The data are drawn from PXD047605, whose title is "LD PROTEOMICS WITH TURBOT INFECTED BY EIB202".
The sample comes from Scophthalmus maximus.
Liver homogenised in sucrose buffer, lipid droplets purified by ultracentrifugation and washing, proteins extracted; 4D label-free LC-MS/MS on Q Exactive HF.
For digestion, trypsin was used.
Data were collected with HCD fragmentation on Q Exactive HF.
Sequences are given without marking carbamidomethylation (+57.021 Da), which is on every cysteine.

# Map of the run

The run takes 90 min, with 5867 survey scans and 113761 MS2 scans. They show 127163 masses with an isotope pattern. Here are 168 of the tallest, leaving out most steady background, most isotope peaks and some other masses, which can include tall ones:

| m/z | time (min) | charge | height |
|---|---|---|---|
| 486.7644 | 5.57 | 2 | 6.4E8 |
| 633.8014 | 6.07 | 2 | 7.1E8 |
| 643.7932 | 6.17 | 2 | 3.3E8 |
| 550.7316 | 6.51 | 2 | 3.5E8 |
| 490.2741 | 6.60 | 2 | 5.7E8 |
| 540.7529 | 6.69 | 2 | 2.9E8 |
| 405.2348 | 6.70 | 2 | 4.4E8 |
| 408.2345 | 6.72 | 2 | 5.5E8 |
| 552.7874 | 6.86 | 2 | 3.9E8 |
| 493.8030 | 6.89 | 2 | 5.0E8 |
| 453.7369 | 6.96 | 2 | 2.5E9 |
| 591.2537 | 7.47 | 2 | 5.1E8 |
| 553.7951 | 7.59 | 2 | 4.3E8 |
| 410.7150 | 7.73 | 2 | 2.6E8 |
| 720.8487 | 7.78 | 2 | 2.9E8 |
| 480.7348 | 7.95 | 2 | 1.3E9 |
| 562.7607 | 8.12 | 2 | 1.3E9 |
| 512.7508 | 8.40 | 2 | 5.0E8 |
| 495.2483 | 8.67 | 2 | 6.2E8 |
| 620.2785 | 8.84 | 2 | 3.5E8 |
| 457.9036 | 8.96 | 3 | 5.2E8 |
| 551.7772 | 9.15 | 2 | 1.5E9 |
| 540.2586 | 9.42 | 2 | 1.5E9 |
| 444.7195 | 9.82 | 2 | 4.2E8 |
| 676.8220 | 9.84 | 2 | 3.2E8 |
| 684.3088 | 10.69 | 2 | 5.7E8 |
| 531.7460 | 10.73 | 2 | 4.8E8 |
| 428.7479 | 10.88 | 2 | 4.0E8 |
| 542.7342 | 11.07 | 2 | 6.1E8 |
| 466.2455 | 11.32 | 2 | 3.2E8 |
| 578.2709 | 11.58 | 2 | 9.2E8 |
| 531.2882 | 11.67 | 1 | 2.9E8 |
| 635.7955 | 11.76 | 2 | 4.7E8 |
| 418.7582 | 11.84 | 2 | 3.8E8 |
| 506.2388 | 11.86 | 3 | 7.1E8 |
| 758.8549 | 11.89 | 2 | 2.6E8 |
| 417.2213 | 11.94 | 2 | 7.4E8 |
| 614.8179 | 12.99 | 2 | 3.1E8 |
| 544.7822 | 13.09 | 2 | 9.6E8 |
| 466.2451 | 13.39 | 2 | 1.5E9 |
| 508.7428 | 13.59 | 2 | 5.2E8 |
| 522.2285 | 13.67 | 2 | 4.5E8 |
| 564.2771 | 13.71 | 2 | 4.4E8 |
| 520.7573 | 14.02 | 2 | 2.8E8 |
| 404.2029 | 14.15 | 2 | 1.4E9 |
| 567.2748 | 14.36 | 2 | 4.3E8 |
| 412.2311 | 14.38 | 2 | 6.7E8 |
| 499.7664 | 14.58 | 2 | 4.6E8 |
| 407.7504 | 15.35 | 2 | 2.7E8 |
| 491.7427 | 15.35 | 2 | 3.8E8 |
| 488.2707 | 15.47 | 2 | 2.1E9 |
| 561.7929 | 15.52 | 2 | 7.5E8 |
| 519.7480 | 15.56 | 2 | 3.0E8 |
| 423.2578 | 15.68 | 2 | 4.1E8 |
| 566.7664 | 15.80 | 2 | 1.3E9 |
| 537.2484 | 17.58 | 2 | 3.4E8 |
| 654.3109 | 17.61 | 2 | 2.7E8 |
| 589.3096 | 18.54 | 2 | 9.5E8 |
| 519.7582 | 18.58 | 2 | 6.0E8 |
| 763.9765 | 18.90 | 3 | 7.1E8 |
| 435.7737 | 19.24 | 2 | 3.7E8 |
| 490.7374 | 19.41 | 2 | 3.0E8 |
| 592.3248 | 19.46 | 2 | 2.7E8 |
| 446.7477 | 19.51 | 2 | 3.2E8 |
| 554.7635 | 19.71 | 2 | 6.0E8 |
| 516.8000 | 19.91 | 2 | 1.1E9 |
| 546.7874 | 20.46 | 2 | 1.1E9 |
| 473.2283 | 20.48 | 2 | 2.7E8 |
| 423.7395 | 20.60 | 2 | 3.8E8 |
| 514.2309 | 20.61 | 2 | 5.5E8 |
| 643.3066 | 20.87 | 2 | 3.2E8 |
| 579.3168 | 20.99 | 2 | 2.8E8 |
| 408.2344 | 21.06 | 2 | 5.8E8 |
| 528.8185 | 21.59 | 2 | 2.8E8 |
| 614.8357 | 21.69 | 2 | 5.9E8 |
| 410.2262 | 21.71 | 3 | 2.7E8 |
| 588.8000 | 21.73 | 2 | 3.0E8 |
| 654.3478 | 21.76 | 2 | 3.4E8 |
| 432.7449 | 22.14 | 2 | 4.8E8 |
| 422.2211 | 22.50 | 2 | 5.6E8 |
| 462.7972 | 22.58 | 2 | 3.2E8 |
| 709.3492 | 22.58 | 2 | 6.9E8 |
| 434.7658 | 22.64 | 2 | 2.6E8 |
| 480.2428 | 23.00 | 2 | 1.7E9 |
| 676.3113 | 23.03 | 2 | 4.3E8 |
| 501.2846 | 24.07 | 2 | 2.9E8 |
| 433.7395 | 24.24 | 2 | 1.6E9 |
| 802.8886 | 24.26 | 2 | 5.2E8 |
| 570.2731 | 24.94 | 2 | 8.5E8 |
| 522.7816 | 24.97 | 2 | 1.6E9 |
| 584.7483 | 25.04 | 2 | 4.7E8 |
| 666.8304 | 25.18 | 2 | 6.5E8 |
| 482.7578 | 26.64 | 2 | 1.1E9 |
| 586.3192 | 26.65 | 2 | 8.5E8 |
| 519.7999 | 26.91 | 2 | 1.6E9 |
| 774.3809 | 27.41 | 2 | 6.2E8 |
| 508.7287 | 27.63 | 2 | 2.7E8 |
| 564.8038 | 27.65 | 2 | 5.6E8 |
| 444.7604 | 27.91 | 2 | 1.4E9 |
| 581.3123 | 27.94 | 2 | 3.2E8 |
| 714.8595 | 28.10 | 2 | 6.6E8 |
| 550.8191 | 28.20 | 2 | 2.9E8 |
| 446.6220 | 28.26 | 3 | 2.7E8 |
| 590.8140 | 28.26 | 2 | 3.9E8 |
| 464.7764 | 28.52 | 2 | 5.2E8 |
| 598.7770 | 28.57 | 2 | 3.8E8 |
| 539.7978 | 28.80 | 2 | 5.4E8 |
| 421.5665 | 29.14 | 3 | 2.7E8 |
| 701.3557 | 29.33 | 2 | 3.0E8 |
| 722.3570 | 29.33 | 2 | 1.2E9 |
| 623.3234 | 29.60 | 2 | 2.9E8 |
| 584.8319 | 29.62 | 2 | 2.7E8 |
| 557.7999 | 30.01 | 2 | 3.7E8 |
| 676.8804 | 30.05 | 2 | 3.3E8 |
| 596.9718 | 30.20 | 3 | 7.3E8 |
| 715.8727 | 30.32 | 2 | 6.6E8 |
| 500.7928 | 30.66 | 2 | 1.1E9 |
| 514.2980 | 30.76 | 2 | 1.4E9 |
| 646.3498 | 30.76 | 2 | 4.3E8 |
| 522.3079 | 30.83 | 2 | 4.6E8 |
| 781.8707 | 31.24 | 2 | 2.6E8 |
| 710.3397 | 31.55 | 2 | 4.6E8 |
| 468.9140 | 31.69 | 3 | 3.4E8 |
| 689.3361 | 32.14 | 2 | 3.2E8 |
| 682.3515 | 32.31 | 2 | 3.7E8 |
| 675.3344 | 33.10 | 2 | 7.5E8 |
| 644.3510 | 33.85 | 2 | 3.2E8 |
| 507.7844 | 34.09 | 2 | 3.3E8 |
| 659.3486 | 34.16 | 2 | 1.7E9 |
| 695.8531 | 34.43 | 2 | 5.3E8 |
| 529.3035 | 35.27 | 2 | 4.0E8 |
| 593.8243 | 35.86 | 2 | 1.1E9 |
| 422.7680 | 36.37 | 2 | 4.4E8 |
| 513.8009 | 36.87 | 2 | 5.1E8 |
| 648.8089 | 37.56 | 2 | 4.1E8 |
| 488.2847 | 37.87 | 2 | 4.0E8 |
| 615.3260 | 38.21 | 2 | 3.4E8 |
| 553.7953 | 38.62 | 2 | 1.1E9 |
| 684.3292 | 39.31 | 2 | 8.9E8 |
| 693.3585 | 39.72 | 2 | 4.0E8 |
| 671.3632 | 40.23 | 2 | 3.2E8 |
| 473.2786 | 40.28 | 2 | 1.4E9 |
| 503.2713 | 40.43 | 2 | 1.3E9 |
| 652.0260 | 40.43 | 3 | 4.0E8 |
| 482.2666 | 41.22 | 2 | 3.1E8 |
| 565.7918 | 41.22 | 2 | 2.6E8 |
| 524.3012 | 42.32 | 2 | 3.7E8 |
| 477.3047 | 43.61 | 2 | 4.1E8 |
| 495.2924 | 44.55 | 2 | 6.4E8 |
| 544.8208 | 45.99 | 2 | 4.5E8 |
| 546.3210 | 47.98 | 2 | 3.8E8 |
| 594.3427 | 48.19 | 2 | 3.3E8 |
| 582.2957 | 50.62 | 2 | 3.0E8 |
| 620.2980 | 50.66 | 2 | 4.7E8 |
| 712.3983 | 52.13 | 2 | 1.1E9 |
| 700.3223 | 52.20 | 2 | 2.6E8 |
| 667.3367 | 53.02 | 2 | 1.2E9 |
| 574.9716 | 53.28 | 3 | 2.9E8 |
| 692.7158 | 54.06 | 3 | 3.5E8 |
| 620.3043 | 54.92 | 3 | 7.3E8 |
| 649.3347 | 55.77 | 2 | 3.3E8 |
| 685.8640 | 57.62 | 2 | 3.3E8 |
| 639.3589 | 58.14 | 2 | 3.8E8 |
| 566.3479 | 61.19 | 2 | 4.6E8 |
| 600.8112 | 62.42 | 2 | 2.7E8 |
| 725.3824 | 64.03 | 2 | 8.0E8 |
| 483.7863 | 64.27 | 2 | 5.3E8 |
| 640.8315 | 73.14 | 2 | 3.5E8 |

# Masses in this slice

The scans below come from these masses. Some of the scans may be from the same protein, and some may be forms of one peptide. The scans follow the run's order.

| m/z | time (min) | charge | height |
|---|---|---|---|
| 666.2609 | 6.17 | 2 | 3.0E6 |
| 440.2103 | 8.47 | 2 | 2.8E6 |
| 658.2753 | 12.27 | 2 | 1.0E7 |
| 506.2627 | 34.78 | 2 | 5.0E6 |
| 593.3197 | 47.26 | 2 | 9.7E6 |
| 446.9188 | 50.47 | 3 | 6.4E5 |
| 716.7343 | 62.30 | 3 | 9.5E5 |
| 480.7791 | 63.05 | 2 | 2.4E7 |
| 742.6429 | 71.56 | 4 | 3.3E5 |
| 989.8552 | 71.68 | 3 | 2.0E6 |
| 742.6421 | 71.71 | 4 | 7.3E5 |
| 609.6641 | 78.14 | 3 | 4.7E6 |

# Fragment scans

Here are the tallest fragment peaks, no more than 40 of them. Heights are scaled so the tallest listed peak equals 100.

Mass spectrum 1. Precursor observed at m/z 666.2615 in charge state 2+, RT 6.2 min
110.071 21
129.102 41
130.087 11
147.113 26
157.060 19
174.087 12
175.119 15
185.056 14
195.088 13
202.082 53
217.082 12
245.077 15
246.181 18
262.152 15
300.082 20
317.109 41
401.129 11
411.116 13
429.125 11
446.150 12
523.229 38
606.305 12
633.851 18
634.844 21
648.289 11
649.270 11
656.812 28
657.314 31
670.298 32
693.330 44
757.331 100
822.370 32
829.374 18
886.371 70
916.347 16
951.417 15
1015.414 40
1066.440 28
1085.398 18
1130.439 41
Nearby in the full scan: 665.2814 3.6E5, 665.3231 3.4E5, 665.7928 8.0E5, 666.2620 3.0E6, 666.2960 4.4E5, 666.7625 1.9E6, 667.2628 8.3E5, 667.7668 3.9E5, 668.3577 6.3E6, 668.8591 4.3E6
Fragment assignments:
174.087 a2+
175.119 y1+
185.056 b2-NH3+
202.082 b2+
217.082 ES internal
245.077 DE internal
262.152 y2+
300.082 b3-NH3+
317.109 b3+
429.125 b4-NH3+
446.150 b4+
523.229 y4+
670.298 y5+
693.330 y6-CH4SO+
757.331 y6+
822.370 y7-CH4SO+
886.371 y7+
951.417 y8-CH4SO+
1015.414 y8+
1066.440 y9-CH4SO+
1130.439 y9+
Best match: SNDEESFNM(ox)SR
How sure: 0.99

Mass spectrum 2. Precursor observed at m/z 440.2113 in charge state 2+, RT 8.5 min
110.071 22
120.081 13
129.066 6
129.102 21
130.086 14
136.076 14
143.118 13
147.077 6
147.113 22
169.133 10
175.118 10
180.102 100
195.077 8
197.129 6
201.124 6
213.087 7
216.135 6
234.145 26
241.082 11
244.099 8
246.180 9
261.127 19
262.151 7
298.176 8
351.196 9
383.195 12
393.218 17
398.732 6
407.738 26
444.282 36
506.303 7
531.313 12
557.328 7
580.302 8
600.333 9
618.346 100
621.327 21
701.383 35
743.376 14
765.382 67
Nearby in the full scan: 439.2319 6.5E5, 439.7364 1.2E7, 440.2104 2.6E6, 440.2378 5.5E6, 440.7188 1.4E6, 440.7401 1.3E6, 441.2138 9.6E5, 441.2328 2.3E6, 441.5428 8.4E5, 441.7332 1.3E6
Fragment assignments:
129.102 y1-H2O+
130.086 y1-NH3+
147.113 y1+
241.082 b2-H2O+
246.180 y2+
393.218 y3+
506.303 y4+
557.328 y5-CH4SO+
621.327 y5+
Best match: EEDLM(ox)VK
How sure: 0.90
Further peaks fit a co-eluting peptide: IM(ox)SSPLSK, charge 2, m/z 439.74; its peaks: y2+ 234.145, b2+ 261.127, y4+ 444.282, y5+ 531.313, y6+ 618.346, y7+ 765.382

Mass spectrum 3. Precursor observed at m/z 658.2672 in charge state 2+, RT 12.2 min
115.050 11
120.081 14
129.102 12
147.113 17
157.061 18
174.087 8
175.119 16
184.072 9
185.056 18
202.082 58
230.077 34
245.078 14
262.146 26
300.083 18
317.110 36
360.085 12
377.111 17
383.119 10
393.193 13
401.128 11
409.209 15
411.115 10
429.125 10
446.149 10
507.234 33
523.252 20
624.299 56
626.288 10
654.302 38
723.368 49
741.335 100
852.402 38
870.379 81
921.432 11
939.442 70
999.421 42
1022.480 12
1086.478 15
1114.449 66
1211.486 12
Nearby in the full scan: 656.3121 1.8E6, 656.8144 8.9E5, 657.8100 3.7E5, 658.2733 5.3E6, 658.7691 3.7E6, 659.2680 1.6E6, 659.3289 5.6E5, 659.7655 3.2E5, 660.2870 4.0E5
Against scan 1, the neutral mass is about 15.99 Da lighter. The peaks in common include that scan's b2+, b3+, b4+ and y1+. Shifted by that mass: that scan's y4+ to 507.234, y5+ to 654.302, y6+ to 741.335, y7+ to 870.379, y8+ to 999.421.
Fragment assignments:
120.081 imm(F)
174.087 a2+
175.119 y1+
184.072 b2-H2O+
185.056 b2-NH3+
202.082 b2+
245.078 DE internal
300.083 b3-NH3+
317.110 b3+
393.193 y3+
429.125 b4-NH3+
446.149 b4+
507.234 y4+
654.302 y5+
741.335 y6+
870.379 y7+
999.421 y8+
1114.449 y9+
Best match: SNDEESFNMSR
How sure: 0.99
Further peaks fit a co-eluting peptide: NDM(ox)SEVTNFDK, charge 2, m/z 658.28; its peaks: y1+ 147.113, b2+ 230.077, b3+ 377.111, y3+ 409.209, y4+ 523.252, y5+ 624.299, y6+ 723.368, y8+ 939.442, y9+ 1086.478

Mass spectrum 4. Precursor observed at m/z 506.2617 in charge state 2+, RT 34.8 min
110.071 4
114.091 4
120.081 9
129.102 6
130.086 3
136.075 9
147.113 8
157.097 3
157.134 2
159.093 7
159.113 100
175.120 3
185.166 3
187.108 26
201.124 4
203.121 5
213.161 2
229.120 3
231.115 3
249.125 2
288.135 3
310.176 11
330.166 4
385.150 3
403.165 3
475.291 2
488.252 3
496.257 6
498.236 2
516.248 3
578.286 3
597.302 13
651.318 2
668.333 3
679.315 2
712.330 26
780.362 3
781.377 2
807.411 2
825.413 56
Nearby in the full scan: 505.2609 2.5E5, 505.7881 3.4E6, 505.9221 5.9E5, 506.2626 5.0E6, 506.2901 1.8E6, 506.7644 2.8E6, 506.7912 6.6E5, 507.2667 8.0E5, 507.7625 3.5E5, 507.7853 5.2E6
Fragment assignments:
129.102 y1-H2O+
130.086 y1-NH3+
136.075 imm(Y)
147.113 y1+
159.093 imm(W)
159.113 a2+
185.166 VI-CO internal
187.108 b2+
201.124 ID-CO internal
213.161 VI internal
229.120 ID internal
288.135 TW internal
310.176 y2+
330.166 IDT internal
496.257 y3+
516.248 IDTW internal
597.302 y4+
712.330 y5+
807.411 y6-H2O+
825.413 y6+
Best match: SVIDTWYK
How sure: 0.99

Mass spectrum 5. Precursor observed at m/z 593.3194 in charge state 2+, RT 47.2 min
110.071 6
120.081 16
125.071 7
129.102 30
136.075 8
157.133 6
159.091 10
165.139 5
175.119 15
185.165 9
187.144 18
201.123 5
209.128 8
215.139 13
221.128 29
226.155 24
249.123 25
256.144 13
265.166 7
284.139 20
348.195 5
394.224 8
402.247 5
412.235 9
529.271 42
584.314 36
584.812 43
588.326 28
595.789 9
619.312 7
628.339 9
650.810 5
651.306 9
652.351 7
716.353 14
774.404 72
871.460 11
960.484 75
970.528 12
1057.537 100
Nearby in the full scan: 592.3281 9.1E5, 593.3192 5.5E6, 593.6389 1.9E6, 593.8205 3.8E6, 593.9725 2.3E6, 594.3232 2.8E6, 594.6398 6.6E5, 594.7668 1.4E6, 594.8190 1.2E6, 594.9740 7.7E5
Fragment assignments:
159.091 imm(W)
175.119 y1+
209.128 b2-NH3+
226.155 b2+
256.144 PW-CO internal
284.139 PW internal
394.224 b3-H2O+
402.247 y3+
412.235 b3+
529.271 y7++
584.314 parent-H2O++
584.812 parent-NH3++
588.326 y4+
774.404 y5+
960.484 y6+
1057.537 y7+
Best match: KPWWWNLR
How sure: 0.99

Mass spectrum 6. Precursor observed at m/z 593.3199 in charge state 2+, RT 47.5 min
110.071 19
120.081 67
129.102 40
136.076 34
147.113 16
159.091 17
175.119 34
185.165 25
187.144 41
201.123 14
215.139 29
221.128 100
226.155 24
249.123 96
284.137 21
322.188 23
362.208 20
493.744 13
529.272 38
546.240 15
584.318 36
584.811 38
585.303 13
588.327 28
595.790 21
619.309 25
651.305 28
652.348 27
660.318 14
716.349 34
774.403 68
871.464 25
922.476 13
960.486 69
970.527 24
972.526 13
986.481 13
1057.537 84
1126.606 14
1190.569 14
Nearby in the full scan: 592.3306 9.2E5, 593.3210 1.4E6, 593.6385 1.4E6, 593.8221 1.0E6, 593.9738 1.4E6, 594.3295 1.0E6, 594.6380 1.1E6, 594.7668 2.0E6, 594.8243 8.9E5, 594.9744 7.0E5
Same precursor as scan 5 and at about the same time. Shared peaks include that scan's b2+, y1+, y4+, y5+, y6+, y7+ and y7++.
Fragment assignments:
159.091 imm(W)
175.119 y1+
226.155 b2+
529.272 y7++
584.318 parent-H2O++
584.811 parent-NH3++
588.327 y4+
774.403 y5+
960.486 y6+
1057.537 y7+
Best match: KPWWWNLR
How sure: 0.99

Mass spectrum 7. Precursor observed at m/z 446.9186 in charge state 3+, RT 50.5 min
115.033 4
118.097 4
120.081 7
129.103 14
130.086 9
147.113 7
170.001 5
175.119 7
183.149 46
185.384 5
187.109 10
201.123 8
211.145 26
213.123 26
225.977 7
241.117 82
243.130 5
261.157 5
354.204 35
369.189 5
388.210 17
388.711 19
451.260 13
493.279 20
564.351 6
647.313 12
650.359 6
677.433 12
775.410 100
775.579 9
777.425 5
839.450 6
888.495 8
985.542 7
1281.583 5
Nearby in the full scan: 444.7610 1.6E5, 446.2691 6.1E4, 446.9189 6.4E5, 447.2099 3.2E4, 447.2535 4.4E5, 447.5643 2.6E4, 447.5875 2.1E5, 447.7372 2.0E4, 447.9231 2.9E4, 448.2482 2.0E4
Fragment assignments: none
Best match: no peptide assigned

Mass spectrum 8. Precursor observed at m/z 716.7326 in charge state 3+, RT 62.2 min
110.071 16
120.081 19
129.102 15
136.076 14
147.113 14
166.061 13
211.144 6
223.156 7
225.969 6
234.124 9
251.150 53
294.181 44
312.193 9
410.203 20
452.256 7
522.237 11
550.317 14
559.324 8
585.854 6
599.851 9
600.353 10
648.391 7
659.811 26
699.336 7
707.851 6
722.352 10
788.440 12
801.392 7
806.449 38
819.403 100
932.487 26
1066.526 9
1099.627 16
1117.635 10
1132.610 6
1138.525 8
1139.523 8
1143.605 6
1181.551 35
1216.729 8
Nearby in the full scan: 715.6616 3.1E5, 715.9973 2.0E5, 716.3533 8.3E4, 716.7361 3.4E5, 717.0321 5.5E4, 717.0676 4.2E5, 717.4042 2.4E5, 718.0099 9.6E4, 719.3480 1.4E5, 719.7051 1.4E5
Fragment assignments:
110.071 imm(H)
129.102 y1-H2O+
147.113 y1+
211.144 PL internal
223.156 a2+
251.150 b2+
294.181 PLT-H2O internal
312.193 PLT internal
410.203 y7++
452.256 b9++
522.237 y4+
550.317 b11-H2O++
559.324 b11++
599.851 b12-H2O++
600.353 b12-H2O++ isotope
648.391 b6+
722.352 y6+
788.440 b8-H2O+
801.392 y7-H2O+
806.449 b8+
819.403 y7+
932.487 y8+
1099.627 b11-H2O+
1117.635 b11+
1132.610 y10+
Best match: LHGLNLSAPLTVLPTVSCQK
How sure: 0.99

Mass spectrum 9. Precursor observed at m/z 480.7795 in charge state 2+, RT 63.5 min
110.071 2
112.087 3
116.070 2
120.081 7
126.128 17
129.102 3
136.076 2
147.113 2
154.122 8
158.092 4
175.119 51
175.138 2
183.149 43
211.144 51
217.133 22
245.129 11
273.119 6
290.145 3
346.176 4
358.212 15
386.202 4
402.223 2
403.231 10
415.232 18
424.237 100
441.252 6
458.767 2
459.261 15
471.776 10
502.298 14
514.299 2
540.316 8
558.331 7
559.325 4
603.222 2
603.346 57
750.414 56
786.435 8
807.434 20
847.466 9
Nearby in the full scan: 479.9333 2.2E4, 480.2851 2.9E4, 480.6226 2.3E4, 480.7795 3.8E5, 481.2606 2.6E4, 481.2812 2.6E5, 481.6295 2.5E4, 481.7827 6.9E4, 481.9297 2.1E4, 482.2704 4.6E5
Fragment assignments:
112.087 imm(R-NH3)
120.081 imm(F)
158.092 y1-NH3+
175.119 y1+
273.119 y2-NH3+
290.145 y2+
358.212 b3+
386.202 y3-NH3+
403.231 y3+
441.252 b4-H2O+
459.261 b4+
471.776 parent-H2O++
502.298 y4+
540.316 b5-H2O+
558.331 b5+
603.346 y5+
786.435 b7+
Best match: FIPTVLDR
How sure: 0.85
Also possible: IFPTVLDR, probability 0.10; FPITVLDR, probability 0.05

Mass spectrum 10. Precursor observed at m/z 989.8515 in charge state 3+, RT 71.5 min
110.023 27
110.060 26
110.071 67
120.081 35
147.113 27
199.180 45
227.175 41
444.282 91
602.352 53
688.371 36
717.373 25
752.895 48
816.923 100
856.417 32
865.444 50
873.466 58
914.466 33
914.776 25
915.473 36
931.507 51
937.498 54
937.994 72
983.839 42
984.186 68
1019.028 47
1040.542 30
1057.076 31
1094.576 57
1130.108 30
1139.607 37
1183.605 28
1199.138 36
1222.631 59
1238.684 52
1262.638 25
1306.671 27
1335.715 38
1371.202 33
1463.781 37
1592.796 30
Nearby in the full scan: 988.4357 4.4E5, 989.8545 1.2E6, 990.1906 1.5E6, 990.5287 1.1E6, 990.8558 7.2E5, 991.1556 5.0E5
Fragment assignments:
110.071 imm(H)
120.081 imm(F)
147.113 y1+
199.180 a2+
227.175 b2+
444.282 y4+
602.352 y6+
688.371 b12++
717.373 y7+
752.895 b13++
816.923 b14++
856.417 b7+
865.444 y15++
873.466 b15++
914.466 y24+++
931.507 y9+
937.498 b16++
937.994 b16++ isotope
983.839 parent-H2O+++
984.186 parent-NH3+++
1019.028 b17++
1040.542 b9+
1094.576 y10+
1130.108 y20++
1139.607 b10+
1183.605 b20++
1222.631 y11+
1238.684 b11+
1262.638 b22++
1306.671 y23++
1335.715 y12+
1371.202 y24++
1463.781 y13+
Best match: ILETDHFALVVHEQIQYLTDGTPSLK
How sure: 0.99

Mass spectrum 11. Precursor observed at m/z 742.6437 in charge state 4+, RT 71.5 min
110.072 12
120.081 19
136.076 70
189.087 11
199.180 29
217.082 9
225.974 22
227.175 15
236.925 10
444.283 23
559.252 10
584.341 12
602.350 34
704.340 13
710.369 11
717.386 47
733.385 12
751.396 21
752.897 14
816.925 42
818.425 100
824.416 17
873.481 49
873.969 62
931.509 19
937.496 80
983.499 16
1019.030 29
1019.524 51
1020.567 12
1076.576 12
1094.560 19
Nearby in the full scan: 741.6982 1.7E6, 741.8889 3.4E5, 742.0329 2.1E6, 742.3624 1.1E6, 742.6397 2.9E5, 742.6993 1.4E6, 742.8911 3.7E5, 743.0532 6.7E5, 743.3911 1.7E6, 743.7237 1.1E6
Same neutral mass as scan 10, at another charge and at about the same time. The peaks in common include scan 10's b15++, b16++, b17++, y4+, y6+, y7+, y9+ and y10+.
Fragment assignments:
110.072 imm(H)
120.081 imm(F)
136.076 imm(Y)
189.087 TD-CO internal
199.180 a2+
217.082 TD internal
227.175 b2+
444.283 y4+
584.341 y6-H2O+
602.350 y6+
717.386 y7+
752.897 b13++
816.925 b14++
818.425 y8+
873.481 b15++
931.509 y9+
937.496 b16++
1019.030 b17++
1019.524 b17++ isotope
1076.576 y10-H2O+
1094.560 y10+
Best match: ILETDHFALVVHEQIQYLTDGTPSLK
How sure: 0.90

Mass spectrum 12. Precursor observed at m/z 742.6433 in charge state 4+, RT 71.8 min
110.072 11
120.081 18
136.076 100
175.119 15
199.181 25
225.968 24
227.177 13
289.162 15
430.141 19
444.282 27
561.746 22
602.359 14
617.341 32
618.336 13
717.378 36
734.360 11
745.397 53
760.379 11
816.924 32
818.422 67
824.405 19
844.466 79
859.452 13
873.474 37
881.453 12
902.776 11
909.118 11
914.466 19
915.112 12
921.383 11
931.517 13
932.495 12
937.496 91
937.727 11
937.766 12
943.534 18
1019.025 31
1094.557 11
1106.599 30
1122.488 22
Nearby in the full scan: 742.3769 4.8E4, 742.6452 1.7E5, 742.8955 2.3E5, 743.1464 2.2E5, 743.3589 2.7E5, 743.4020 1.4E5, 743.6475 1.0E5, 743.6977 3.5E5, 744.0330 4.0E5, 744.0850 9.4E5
Same precursor as scan 11 and at about the same time. Recurring here: scan 11's b16++, b17++, y4+, y6+, y7+, y8+, y9+ and y10+.
Fragment assignments:
110.072 imm(H)
120.081 imm(F)
136.076 imm(Y)
199.181 a2+
227.177 b2+
444.282 y4+
602.359 y6+
717.378 y7+
816.924 b14++
818.422 y8+
873.474 b15++
914.466 y24+++
931.517 y9+
937.496 b16++
1019.025 b17++
1094.557 y10+
Best match: ILETDHFALVVHEQIQYLTDGTPSLK
How sure: 0.90
Further peaks fit a co-eluting peptide: ECTGLVDSLM(ox)YVVQSQINR, charge 3, m/z 743.36; its peaks: y1+ 175.119, y2+ 289.162, y5+ 617.341, y6+ 745.397, y7+ 844.466, y8+ 943.534, y9+ 1106.599, b10+ 1122.488

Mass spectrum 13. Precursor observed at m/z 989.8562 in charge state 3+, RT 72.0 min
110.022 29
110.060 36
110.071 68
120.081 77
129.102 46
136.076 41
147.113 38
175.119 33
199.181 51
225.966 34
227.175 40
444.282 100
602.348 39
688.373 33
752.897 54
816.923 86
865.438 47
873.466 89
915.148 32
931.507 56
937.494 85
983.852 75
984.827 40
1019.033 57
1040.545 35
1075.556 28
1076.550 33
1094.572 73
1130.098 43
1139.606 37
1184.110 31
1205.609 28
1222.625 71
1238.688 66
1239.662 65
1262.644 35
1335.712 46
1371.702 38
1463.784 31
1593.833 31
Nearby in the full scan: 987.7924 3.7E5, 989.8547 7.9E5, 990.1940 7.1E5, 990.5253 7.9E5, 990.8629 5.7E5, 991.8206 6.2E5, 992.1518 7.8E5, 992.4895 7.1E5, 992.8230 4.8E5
Same neutral mass as scan 11, in a different charge state and at about the same time. The peaks in common include that scan's b14++, b15++, b16++, b17++, y4+, y6+, y9+ and y10+.
Fragment assignments:
110.071 imm(H)
120.081 imm(F)
129.102 y1-H2O+
136.076 imm(Y)
147.113 y1+
199.181 a2+
227.175 b2+
444.282 y4+
602.348 y6+
688.373 b12++
752.897 b13++
816.923 b14++
865.438 y15++
873.466 b15++
931.507 y9+
937.494 b16++
983.852 parent-H2O+++
1019.033 b17++
1040.545 b9+
1075.556 b18++
1076.550 y10-H2O+
1094.572 y10+
1130.098 y20++
1139.606 b10+
1205.609 y11-NH3+
1222.625 y11+
1238.688 b11+
1262.644 b22++
1335.712 y12+
1463.784 y13+
Best match: ILETDHFALVVHEQIQYLTDGTPSLK
How sure: 0.99

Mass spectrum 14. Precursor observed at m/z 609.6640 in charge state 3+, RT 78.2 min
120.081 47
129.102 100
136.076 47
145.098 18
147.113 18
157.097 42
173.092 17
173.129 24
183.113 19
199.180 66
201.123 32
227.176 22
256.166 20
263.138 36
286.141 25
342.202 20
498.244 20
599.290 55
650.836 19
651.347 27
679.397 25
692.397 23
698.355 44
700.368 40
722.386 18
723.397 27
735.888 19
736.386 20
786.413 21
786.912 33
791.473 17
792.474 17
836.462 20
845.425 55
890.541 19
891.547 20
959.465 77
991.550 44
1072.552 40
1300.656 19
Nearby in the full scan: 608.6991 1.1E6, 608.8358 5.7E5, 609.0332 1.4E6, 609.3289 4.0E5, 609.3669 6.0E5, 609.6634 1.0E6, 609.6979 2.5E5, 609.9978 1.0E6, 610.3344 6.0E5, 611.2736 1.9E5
Fragment assignments:
120.081 imm(F)
129.102 a2+
145.098 TA-CO internal
157.097 b2+
173.092 TA internal
173.129 VT-CO internal
183.113 VT-H2O internal
199.180 LL-CO internal
201.123 VT internal
227.176 LL internal
256.166 b3+
286.141 AVD internal
342.202 DLL internal
498.244 y4+
599.290 y5+
650.836 y11++
698.355 y6+
700.368 y12++
735.888 y13++
736.386 y13++ isotope
786.413 y14++
786.912 y14++ isotope
845.425 y7+
959.465 y8+
1072.552 y9+
1300.656 y11+
Best match: GVVTAVDLLNFVTGHER
How sure: 0.99

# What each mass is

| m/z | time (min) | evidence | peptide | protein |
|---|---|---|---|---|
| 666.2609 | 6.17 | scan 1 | SNDEESFNM(ox)SR | cbsa |
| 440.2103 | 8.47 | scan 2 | EEDLM(ox)VK | cbsa |
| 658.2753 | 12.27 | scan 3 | SNDEESFNMSR | cbsa |
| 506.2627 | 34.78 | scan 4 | SVIDTWYK | cbsa |
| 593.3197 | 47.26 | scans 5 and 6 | KPWWWNLR | cbsa |
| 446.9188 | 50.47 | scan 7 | unknown | - |
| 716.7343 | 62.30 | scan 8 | LHGLNLSAPLTVLPTVSCQK | cbsa |
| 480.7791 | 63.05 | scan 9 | FIPTVLDR | cbsa |
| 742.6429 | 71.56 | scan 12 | ILETDHFALVVHEQIQYLTDGTPSLK | cbsa |
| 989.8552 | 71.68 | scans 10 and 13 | ILETDHFALVVHEQIQYLTDGTPSLK | cbsa |
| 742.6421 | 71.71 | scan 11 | ILETDHFALVVHEQIQYLTDGTPSLK | cbsa |
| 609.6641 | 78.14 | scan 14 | GVVTAVDLLNFVTGHER | cbsa |

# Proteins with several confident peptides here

- Scans 1, 2, 3, 4, 5, 6, 8, 9, 10, 11, 12, 13 and 14: 8 peptides of Cystathionine beta-synthase (cbsa, A0A2U9AWE5). These scans cover residues 339-365, 428-462, 531-556 and 561-577 of its 589 residues.